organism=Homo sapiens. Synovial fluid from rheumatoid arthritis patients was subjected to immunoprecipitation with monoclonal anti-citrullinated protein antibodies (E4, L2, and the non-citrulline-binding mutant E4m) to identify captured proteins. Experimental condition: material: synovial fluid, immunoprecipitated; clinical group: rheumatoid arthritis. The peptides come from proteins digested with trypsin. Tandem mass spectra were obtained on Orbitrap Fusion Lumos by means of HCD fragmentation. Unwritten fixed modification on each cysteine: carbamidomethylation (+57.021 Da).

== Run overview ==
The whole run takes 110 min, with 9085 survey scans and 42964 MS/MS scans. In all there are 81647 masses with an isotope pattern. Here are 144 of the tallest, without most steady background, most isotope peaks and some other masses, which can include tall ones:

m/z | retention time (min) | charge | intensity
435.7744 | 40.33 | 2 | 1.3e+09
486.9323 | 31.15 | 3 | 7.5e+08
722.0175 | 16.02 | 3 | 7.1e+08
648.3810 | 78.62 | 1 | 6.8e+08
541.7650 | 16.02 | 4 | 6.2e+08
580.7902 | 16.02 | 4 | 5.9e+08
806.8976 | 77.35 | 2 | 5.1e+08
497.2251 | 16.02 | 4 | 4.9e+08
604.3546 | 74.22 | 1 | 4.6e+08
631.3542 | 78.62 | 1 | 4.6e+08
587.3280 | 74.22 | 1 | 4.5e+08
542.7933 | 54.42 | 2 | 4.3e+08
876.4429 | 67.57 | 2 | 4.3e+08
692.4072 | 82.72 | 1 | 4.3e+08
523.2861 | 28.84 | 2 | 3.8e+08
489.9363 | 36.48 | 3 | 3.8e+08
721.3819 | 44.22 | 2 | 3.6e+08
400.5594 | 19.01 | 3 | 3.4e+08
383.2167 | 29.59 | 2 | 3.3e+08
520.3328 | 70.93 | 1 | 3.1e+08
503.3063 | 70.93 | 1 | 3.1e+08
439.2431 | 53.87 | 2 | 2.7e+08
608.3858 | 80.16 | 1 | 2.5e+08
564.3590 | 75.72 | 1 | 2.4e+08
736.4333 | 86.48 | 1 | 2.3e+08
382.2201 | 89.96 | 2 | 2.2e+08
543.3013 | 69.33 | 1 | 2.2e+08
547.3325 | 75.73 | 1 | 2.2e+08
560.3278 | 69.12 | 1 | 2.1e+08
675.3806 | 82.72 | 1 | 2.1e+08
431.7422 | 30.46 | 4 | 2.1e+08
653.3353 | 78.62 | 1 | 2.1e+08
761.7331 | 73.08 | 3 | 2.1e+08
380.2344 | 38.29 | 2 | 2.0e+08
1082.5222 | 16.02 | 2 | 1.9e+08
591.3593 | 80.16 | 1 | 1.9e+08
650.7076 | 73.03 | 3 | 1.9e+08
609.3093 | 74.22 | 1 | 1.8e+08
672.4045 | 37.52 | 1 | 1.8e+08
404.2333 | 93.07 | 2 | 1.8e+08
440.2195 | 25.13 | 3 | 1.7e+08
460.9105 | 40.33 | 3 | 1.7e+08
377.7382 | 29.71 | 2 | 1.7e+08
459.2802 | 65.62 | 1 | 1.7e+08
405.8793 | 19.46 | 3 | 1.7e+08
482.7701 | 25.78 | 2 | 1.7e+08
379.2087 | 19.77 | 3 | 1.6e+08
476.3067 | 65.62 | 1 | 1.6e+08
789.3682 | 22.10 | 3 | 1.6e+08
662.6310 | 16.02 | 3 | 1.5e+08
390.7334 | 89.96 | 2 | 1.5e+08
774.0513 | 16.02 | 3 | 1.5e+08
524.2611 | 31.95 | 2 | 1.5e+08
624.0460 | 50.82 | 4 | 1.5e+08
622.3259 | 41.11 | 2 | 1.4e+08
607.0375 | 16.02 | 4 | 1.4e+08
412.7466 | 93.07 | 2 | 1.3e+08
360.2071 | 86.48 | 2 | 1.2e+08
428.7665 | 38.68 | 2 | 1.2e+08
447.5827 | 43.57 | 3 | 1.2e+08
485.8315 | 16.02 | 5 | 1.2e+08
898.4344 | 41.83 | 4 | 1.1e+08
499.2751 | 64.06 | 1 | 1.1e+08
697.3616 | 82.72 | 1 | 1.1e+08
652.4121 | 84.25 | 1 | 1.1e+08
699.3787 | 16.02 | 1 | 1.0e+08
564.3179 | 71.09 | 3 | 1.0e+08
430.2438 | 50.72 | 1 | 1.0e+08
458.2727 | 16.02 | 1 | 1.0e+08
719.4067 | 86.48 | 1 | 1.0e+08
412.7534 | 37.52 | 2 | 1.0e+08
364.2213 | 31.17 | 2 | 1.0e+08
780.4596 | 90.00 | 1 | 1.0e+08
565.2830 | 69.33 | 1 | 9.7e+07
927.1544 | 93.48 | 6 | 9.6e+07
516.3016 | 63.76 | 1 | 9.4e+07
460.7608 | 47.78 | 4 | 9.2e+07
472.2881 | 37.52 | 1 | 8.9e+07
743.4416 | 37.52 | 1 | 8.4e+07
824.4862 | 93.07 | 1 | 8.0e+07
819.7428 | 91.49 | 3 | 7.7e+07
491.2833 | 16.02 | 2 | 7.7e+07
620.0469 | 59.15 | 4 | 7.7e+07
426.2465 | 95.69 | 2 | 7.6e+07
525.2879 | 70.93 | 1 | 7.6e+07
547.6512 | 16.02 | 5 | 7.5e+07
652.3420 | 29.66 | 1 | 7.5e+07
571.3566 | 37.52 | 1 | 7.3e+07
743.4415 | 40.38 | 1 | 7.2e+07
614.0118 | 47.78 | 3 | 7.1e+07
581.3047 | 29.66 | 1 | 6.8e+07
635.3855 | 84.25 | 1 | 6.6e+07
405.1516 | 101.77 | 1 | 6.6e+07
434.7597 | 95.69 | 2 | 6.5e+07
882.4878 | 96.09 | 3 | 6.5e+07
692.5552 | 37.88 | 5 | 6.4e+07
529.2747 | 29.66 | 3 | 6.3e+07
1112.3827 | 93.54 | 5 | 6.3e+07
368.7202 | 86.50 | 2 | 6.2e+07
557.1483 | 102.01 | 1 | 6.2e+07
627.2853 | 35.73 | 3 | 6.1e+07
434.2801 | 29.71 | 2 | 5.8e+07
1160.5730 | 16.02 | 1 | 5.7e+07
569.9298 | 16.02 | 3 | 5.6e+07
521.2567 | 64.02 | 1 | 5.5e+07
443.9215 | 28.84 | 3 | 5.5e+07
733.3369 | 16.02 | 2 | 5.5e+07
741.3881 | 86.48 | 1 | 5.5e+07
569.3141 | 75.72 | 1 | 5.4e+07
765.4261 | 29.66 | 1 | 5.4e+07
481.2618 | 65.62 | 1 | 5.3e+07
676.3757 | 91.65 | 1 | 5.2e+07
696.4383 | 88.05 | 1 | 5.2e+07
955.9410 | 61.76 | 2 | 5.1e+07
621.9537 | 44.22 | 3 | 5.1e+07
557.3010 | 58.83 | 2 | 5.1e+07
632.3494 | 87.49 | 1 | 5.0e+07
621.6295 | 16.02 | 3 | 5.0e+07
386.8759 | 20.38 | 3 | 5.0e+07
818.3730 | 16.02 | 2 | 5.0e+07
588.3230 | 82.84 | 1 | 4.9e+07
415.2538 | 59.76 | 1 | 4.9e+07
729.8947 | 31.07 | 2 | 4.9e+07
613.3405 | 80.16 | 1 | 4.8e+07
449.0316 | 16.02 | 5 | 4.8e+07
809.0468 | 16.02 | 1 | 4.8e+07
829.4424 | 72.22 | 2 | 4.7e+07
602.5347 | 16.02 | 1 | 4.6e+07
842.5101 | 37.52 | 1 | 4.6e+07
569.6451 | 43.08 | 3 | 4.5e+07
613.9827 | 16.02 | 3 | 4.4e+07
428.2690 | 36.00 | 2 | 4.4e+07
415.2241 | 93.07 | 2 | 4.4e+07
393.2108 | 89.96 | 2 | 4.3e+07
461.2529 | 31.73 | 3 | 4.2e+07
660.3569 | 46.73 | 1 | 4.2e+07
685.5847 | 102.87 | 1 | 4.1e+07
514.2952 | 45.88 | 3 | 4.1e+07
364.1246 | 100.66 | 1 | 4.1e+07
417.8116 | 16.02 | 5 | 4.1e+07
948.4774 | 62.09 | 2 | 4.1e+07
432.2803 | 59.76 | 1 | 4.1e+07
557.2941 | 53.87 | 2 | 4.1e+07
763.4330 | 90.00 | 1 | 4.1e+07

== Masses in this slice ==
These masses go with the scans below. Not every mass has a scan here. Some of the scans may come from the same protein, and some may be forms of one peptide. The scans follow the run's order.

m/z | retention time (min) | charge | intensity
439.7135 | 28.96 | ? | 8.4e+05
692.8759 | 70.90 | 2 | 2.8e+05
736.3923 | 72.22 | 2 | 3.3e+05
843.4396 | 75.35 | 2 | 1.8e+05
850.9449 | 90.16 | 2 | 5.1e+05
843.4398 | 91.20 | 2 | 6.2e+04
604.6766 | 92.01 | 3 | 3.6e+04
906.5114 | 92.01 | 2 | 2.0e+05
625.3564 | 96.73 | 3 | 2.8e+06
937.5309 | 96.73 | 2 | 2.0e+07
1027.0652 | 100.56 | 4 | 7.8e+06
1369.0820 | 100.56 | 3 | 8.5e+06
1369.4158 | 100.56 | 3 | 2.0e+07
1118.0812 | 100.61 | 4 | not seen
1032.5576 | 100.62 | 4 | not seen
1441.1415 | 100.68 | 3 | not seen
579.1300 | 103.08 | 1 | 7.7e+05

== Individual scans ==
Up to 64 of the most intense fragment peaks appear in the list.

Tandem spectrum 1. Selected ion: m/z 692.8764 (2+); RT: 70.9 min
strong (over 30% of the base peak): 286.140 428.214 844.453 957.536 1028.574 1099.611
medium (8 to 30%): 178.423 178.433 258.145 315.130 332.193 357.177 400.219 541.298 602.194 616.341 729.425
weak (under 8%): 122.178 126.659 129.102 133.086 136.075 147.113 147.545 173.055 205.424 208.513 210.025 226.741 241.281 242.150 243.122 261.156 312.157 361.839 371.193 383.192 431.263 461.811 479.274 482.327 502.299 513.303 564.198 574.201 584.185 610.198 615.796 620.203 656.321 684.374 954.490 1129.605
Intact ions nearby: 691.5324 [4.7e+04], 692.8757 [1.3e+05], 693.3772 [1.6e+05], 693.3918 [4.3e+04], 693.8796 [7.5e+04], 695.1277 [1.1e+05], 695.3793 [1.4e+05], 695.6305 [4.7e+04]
Assignment: DGIAALDLNAVANK
Certainty: confident
From: Apolipoprotein B-100 (APOB, P04114)
Annotation:
  147.113 y1
  261.156 y2
  332.193 y3
  431.263 y4
  502.299 y5
  616.341 y6
  729.425 y7
  844.453 y8
  957.536 y9
  479.274 y9^2
  1028.574 y10
  1099.611 y11
  173.055 b2
  286.140 b3
  357.177 b4
  428.214 b5
  541.298 b6
  656.321 b7
  954.490 b10
  129.102 y1-H2O
  258.145 a3
  400.219 a5
  513.303 a6
  242.150 int. GIA
  371.193 int. AALD

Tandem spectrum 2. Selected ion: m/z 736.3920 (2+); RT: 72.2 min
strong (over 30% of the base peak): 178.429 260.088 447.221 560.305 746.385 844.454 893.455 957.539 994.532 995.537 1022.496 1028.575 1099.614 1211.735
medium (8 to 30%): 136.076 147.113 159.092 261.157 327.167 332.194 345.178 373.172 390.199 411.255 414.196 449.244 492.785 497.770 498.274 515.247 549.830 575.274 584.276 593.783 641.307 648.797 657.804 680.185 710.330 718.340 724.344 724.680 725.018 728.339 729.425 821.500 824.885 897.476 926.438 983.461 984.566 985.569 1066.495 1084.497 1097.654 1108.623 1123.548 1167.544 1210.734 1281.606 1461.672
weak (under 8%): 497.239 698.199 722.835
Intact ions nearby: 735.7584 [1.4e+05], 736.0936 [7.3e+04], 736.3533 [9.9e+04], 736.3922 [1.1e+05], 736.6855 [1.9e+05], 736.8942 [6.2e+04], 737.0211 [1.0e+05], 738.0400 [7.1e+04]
Against scan 1, the neutral mass is about 87.03 Da heavier. The peaks in common include that scan's y1, y2, y3, y7, y8, y9, y10 and y11. Shifted by that mass: that scan's b2 to 260.088 (b3 here), b3 to 373.172 (b4 here), b5 to 515.247 (b6 here).
Assignment: SDGIAALDLNAVANK
Certainty: confident
From: Apolipoprotein B-100 (APOB, P04114)
Annotation:
  147.113 y1
  261.157 y2
  332.194 y3
  729.425 y7
  844.454 y8
  957.539 y9
  1028.575 y10
  1099.614 y11
  260.088 b3
  373.172 b4
  515.247 b6
  497.239 b6-H2O
  345.178 a4
  414.196 int. DLNA

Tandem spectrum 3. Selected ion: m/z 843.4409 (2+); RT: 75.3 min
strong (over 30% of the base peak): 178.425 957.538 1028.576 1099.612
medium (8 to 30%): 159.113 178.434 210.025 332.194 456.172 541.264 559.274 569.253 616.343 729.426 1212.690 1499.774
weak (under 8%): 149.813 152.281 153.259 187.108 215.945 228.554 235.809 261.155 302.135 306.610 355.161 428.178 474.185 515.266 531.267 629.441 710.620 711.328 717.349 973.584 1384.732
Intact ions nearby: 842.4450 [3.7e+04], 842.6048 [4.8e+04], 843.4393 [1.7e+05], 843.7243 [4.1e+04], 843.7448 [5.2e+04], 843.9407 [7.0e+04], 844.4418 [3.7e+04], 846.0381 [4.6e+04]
Compared with scan 2, this peptide measures about 214.10 Da heavier. The peaks in common include scan 2's y2, y3, y7, y9, y10 and y11. Moved by the same mass: that scan's b3 to 474.185 (b5 here).
Assignment: SVS[Formyl]DGIAALDLNAVANK
Certainty: fairly confident
From: Apolipoprotein B-100 (APOB, P04114)
Annotation:
  261.155 y2
  332.194 y3
  616.343 y6
  729.426 y7
  957.538 y9
  1028.576 y10
  1099.612 y11
  1212.690 y12
  1384.732 y14
  1499.774 y15
  187.108 b2
  302.135 b3
  474.185 b5
  456.172 b5-H2O
  569.253 b6-H2O
  711.328 b8-H2O
  159.113 a2

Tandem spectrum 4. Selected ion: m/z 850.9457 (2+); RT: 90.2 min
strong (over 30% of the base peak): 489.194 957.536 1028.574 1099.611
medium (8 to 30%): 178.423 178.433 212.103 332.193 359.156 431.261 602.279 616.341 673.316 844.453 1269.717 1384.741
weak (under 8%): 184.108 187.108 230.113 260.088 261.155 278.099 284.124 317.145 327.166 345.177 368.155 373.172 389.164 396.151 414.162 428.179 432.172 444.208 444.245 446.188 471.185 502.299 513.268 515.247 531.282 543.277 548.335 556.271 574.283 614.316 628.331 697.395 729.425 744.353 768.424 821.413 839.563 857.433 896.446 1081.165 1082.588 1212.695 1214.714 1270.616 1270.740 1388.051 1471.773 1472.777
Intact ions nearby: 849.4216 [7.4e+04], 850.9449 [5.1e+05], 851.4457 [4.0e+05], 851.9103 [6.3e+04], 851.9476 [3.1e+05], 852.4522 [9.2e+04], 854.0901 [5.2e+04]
Compared with scan 3, this peptide measures about 15.01 Da heavier. Recurring here: that scan's y3, y6, y7, y9, y10, y11, y12 and y14. Shifted by that mass: scan 3's b3 to 317.145, b5 to 489.194.
Assignment: [Carbamyl]-SVSDGIAALDLNAVANK
Certainty: fairly confident
From: Apolipoprotein B-100 (APOB, P04114)
Annotation:
  261.155 y2
  332.193 y3
  431.261 y4
  502.299 y5
  616.341 y6
  729.425 y7
  844.453 y8
  957.536 y9
  1028.574 y10
  1099.611 y11
  1212.695 y12
  1269.717 y13
  1384.741 y14
  1471.773 y15
  230.113 b2
  317.145 b3
  432.172 b4
  489.194 b5
  602.279 b6
  673.316 b7
  744.353 b8
  857.433 b9
  1082.588 y11-NH3
  212.103 b2-H2O
  414.162 b4-H2O
  471.185 b5-H2O
  574.283 a6
  187.108 int. VS
  260.088 int. SDG
  359.156 int. VSDG
  373.172 int. SDGI
  1472.777 y15 iso1

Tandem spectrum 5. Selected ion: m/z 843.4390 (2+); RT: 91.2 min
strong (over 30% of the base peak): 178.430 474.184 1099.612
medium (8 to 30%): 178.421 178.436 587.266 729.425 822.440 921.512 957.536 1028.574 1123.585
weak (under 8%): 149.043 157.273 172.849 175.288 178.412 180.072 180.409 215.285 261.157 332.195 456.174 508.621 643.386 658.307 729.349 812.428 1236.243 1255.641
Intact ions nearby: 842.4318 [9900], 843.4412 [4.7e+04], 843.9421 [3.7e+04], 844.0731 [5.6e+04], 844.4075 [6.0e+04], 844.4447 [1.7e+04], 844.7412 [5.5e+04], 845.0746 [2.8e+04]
Same precursor as scan 3, but 16 min later. A modification may sit on another residue here, which would move the fragments between the two sites. The peaks in common include scan 3's b5, y2, y3, y7, y9, y10 and y11.
Assignment: [Formyl]-SVSDGIAALDLNAVANK
Certainty: leaning
Other possibilities: S[Formyl]VSDGIAALDLNAVANK - doubtful; SVS[Formyl]DGIAALDLNAVANK - doubtful
Too few site-determining ions to place the modification firmly.
From: Apolipoprotein B-100 (APOB, P04114)
Annotation (best match):
  261.157 y2
  332.195 y3
  729.425 y7
  957.536 y9
  1028.574 y10
  1099.612 y11
  474.184 b5
  587.266 b6
  658.307 b7
  729.349 b8
  1255.641 b13
  456.174 b5-H2O

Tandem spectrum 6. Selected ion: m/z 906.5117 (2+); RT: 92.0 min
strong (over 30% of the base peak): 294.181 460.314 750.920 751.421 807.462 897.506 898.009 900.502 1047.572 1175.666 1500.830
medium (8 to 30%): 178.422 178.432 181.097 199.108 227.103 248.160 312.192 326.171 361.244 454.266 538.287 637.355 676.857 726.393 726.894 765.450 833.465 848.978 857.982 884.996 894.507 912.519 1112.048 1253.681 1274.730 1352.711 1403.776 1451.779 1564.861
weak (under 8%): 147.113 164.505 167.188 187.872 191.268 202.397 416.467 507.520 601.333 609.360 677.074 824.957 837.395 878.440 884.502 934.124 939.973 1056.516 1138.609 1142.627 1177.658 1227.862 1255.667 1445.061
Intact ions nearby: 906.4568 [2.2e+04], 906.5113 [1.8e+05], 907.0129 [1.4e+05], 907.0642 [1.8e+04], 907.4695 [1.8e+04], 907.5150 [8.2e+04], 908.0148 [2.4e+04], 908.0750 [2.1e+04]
Assignment: PTLPEVKFPEVDVLTK
Certainty: confident
From: Apolipoprotein B-100 (APOB, P04114)
Annotation:
  147.113 y1
  248.160 y2
  361.244 y3
  460.314 y4
  900.502 y8
  1047.572 y9
  1175.666 y10
  1274.730 y11
  1403.776 y12
  1500.830 y13
  750.920 y13^2
  807.462 y14^2
  857.982 y15^2
  199.108 b2
  312.192 b3
  538.287 b5
  637.355 b6
  765.450 b7
  912.519 b8
  1138.609 b10
  1352.711 b12
  676.857 b12^2
  1451.779 b13
  726.393 b13^2
  1564.861 b14
  833.465 b15^2
  848.978 y15-H2O^2
  181.097 b2-H2O
  294.181 b3-H2O
  894.507 b8-H2O
  609.360 a6
  897.506 precursor-H2O^2
  227.103 int. PE
  326.171 int. PEV
  454.266 int. PEVK
  601.333 int. PEVKF
  726.894 b13^2 iso1
  751.421 y13^2 iso1
  898.009 precursor-H2O^2 iso1

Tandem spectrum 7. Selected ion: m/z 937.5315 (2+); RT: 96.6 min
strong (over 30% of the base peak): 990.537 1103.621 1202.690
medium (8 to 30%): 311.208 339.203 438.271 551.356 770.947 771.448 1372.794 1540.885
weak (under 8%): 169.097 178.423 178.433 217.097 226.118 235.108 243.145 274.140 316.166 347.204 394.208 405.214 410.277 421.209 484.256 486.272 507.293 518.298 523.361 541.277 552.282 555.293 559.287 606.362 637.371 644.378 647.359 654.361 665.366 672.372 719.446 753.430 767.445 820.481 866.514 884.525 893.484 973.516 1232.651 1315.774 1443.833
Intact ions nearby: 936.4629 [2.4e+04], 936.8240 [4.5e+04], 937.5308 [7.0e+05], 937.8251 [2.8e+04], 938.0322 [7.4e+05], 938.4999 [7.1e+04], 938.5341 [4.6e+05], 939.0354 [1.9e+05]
Assignment: FSVPAGIVIPSFQALTAR
Certainty: confident
From: Apolipoprotein B-100 (APOB, P04114)
Annotation:
  347.204 y3
  893.484 y8
  990.537 y9
  1103.621 y10
  1202.690 y11
  1315.774 y12
  1372.794 y13
  1443.833 y14
  1540.885 y15
  770.947 y15^2
  820.481 y16^2
  235.108 b2
  559.287 b6
  672.372 b7
  771.448 b8
  884.525 b9
  973.516 y9-NH3
  217.097 b2-H2O
  316.166 b3-H2O
  484.256 b5-H2O
  541.277 b6-H2O
  654.361 b7-H2O
  753.430 b8-H2O
  866.514 b9-H2O
  644.378 a7
  169.097 int. PA
  226.118 int. PAG
  339.203 int. PAGI
  438.271 int. PAGIV
  551.356 int. PAGIVI

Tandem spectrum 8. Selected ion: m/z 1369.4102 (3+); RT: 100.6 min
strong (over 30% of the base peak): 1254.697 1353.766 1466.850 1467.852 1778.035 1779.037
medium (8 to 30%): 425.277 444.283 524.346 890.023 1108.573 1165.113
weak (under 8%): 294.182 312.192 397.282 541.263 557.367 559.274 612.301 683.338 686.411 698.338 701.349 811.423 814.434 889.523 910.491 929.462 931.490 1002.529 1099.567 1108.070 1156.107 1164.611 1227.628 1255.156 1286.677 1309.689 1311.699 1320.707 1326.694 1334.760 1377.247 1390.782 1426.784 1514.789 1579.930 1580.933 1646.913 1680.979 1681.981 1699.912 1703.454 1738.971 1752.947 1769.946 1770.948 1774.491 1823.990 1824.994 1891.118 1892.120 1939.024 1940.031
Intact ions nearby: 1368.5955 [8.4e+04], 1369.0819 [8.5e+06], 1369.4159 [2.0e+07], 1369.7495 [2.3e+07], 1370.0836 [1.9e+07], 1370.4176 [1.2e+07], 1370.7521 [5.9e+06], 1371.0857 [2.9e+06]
Assignment: SVSDGIAALDLNAVAN[Deamidated]KIADFELPTIIVPEQTIEIPSIK
Certainty: doubtful
From: Apolipoprotein B-100 (APOB, P04114), if the peptide is right
Annotation:
  444.283 y4
  557.367 y5
  686.411 y6
  1254.697 y11
  1353.766 y12
  1466.850 y13
  1579.930 y14
  1680.979 y15
  1778.035 y16
  889.523 y16^2
  1891.118 y17
  1390.782 y25^2
  1646.913 y30^2
  1703.454 y31^2
  1738.971 y32^2
  1774.491 y33^2
  559.274 b6
  701.349 b8
  814.434 b9
  929.462 b10
  1227.628 b13
  1326.694 b14
  1824.994 b19
  1940.031 b20
  1108.573 b22^2
  1165.113 b23^2
  1320.707 b26^2
  1377.247 b27^2
  1426.784 b28^2
  541.263 b6-H2O
  612.301 b7-H2O
  683.338 b8-H2O
  1309.689 b14-NH3
  1099.567 b22-H2O^2
  1156.107 b23-H2O^2
  1255.156 b25-H2O^2
  1311.699 b26-H2O^2
  294.182 int. LPT-H2O
  312.192 int. LPT
  425.277 int. LPTI
  524.346 int. PTIIV
  698.338 int. PEQTIE
  890.023 y16^2 iso1
  1467.852 y13 iso1
  1580.933 y14 iso1
  1681.981 y15 iso1
  1779.037 y16 iso1
  1892.120 y17 iso1

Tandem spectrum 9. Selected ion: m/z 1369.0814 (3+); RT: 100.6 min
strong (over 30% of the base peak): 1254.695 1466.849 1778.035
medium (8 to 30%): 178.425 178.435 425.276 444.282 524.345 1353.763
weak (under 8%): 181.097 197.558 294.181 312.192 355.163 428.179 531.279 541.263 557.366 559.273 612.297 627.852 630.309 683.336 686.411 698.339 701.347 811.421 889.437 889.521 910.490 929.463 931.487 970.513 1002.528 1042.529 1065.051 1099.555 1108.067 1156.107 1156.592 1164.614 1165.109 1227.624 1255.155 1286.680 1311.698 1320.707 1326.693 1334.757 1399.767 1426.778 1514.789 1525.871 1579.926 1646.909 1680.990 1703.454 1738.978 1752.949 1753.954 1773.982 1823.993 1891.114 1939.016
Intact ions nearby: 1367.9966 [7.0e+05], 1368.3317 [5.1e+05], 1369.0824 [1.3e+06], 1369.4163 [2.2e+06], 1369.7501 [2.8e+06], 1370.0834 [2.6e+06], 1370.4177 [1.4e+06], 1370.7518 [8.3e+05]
Assignment: SVSDGIAALDLNAVANKIADFELPTIIVPEQTIEIPSIK
Certainty: confident
From: Apolipoprotein B-100 (APOB, P04114)
Annotation:
  444.282 y4
  557.366 y5
  686.411 y6
  1254.695 y11
  627.852 y11^2
  1353.763 y12
  1466.849 y13
  1579.926 y14
  1680.990 y15
  1778.035 y16
  889.521 y16^2
  1891.114 y17
  1773.982 y33^2
  559.273 b6
  630.309 b7
  701.347 b8
  929.463 b10
  1156.592 b12
  1227.624 b13
  1326.693 b14
  1752.949 b18
  1823.993 b19
  1939.016 b20
  1108.067 b22^2
  1164.614 b23^2
  428.179 b5-H2O
  541.263 b6-H2O
  612.297 b7-H2O
  683.336 b8-H2O
  1099.555 b22-NH3^2
  1156.107 b23-NH3^2
  1255.155 b25-NH3^2
  1311.698 b26-NH3^2
  531.279 a6
  294.181 int. LPT-H2O
  312.192 int. LPT
  355.163 int. PEQ
  425.276 int. LPTI
  524.345 int. PTIIV
  698.339 int. PEQTIE
  1165.109 b23^2 iso1
  1753.954 b18 iso1

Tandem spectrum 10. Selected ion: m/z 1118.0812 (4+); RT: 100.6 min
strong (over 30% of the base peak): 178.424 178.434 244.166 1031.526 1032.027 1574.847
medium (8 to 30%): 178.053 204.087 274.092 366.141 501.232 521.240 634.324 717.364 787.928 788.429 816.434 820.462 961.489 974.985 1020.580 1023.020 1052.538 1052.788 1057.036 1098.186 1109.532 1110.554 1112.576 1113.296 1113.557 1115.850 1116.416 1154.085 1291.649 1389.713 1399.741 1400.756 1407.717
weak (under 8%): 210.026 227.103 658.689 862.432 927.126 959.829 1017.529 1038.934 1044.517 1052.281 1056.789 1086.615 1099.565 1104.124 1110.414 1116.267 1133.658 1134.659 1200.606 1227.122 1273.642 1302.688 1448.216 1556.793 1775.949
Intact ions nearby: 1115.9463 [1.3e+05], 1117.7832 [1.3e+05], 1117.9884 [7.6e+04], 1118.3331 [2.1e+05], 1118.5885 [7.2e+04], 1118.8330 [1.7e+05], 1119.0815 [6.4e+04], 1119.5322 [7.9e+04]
Assignment: FPEVDVLTKYSQPEDSLIPFFEITVPESQLTVSQFTLPK
Certainty: fairly confident
From: Apolipoprotein B-100 (APOB, P04114)
Annotation:
  244.166 y2
  820.462 y7
  1020.580 y9
  1133.658 y10
  1574.847 y14
  787.928 y14^2
  1407.717 b12
  974.985 b17^2
  1031.526 b18^2
  1227.122 b21^2
  1291.649 b22^2
  1389.713 b12-H2O
  1023.020 b18-NH3^2
  521.240 int. PFFE
  634.324 int. PFFEI
  788.429 y14^2 iso1
  1032.027 b18^2 iso1
  1134.659 y10 iso1

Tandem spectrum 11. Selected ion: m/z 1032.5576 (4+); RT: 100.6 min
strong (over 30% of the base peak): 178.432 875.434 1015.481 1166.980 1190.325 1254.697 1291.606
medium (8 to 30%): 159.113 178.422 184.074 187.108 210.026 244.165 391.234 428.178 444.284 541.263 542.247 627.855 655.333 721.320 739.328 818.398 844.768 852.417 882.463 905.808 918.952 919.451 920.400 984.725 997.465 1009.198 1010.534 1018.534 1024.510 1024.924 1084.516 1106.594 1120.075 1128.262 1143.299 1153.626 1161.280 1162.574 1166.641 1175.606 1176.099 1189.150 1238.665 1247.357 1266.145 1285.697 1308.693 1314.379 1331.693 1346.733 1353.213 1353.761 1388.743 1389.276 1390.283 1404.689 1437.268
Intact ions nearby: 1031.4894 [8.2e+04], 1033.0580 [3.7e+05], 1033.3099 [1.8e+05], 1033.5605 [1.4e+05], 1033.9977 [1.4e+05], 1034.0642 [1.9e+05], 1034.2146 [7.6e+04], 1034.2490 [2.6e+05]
Assignment: SVSDGIAALDLNAVANKIADFELPTIIVPEQTIEIPSIK with a sodium ion in place of a proton (+21.982 Da); the site is not settled
Certainty: tentative
From: Apolipoprotein B-100 (APOB, P04114), if the peptide is right
Annotation:
  444.284 y4
  1254.697 y11
  627.855 y11^2
  1353.761 y12
  1390.283 y25^2
  1166.641 y32^3
  1190.325 y33^3
  1314.379 y37^3
  187.108 b2
  1175.606 b23^2
  1437.268 b28^2
  428.178 b5-H2O
  541.263 b6-H2O
  1266.145 b25-NH3^2
  159.113 a2
  1166.980 y32^3 iso1
  1176.099 b23^2 iso1

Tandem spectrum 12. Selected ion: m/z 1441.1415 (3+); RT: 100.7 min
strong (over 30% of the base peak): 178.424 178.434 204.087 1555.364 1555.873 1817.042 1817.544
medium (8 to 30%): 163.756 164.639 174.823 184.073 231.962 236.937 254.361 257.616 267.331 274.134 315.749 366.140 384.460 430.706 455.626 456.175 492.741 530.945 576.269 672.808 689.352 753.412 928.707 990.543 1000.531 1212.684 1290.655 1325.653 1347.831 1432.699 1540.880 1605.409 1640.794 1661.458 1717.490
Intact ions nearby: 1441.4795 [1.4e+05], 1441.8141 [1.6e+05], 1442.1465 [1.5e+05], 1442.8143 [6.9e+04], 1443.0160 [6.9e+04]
Assignment: IADFELPTIIVPEQTIEIPSIKFSVPAGIVIPSFQALTAR
Certainty: tentative
From: Apolipoprotein B-100 (APOB, P04114), if the peptide is right
Annotation:
  990.543 y9
  1540.880 y15
  1555.364 y29^2
  1661.458 y31^2
  1817.042 y34^2
  576.269 b5
  689.352 b6
  1000.531 b9
  1212.684 b11
  1555.873 y29^2 iso1
  1817.544 y34^2 iso1

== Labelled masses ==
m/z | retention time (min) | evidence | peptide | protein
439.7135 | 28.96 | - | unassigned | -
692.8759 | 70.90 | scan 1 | DGIAALDLNAVANK | APOB
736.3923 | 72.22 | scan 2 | SDGIAALDLNAVANK | APOB
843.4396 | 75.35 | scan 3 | SVS[Formyl]DGIAALDLNAVANK | APOB
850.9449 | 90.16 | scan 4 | [Carbamyl]-SVSDGIAALDLNAVANK | APOB
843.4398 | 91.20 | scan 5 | [Formyl]-SVSDGIAALDLNAVANK (site uncertain) | APOB
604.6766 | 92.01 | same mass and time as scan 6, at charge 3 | PTLPEVKFPEVDVLTK | APOB
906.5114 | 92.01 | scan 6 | PTLPEVKFPEVDVLTK | APOB
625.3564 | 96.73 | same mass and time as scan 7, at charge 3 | FSVPAGIVIPSFQALTAR | APOB
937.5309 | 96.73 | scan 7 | FSVPAGIVIPSFQALTAR | APOB
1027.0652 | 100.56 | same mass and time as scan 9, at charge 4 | SVSDGIAALDLNAVANKIADFELPTIIVPEQTIEIPSIK | APOB
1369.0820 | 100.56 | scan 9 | SVSDGIAALDLNAVANKIADFELPTIIVPEQTIEIPSIK | APOB
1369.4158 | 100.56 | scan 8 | SVSDGIAALDLNAVAN[Deamidated]KIADFELPTIIVPEQTIEIPSIK (only a guess) | APOB, if the peptide is right
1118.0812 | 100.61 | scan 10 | FPEVDVLTKYSQPEDSLIPFFEITVPESQLTVSQFTLPK | APOB
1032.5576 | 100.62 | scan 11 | SVSDGIAALDLNAVANKIADFELPTIIVPEQTIEIPSIK plus a sodium ion in place of a proton (+21.982 Da), site not determined (only a guess) | APOB, if the peptide is right
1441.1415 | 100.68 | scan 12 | IADFELPTIIVPEQTIEIPSIKFSVPAGIVIPSFQALTAR (uncertain) | APOB, if the peptide is right
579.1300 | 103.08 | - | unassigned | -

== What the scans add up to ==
- Scans 1, 2, 3, 4, 5, 6, 7, 9 and 10: 7 peptides of Apolipoprotein B-100 (APOB, P04114). These scans cover residues 3784-3886 of its 4563 residues. Scans 8, 11 and 12 may belong here too.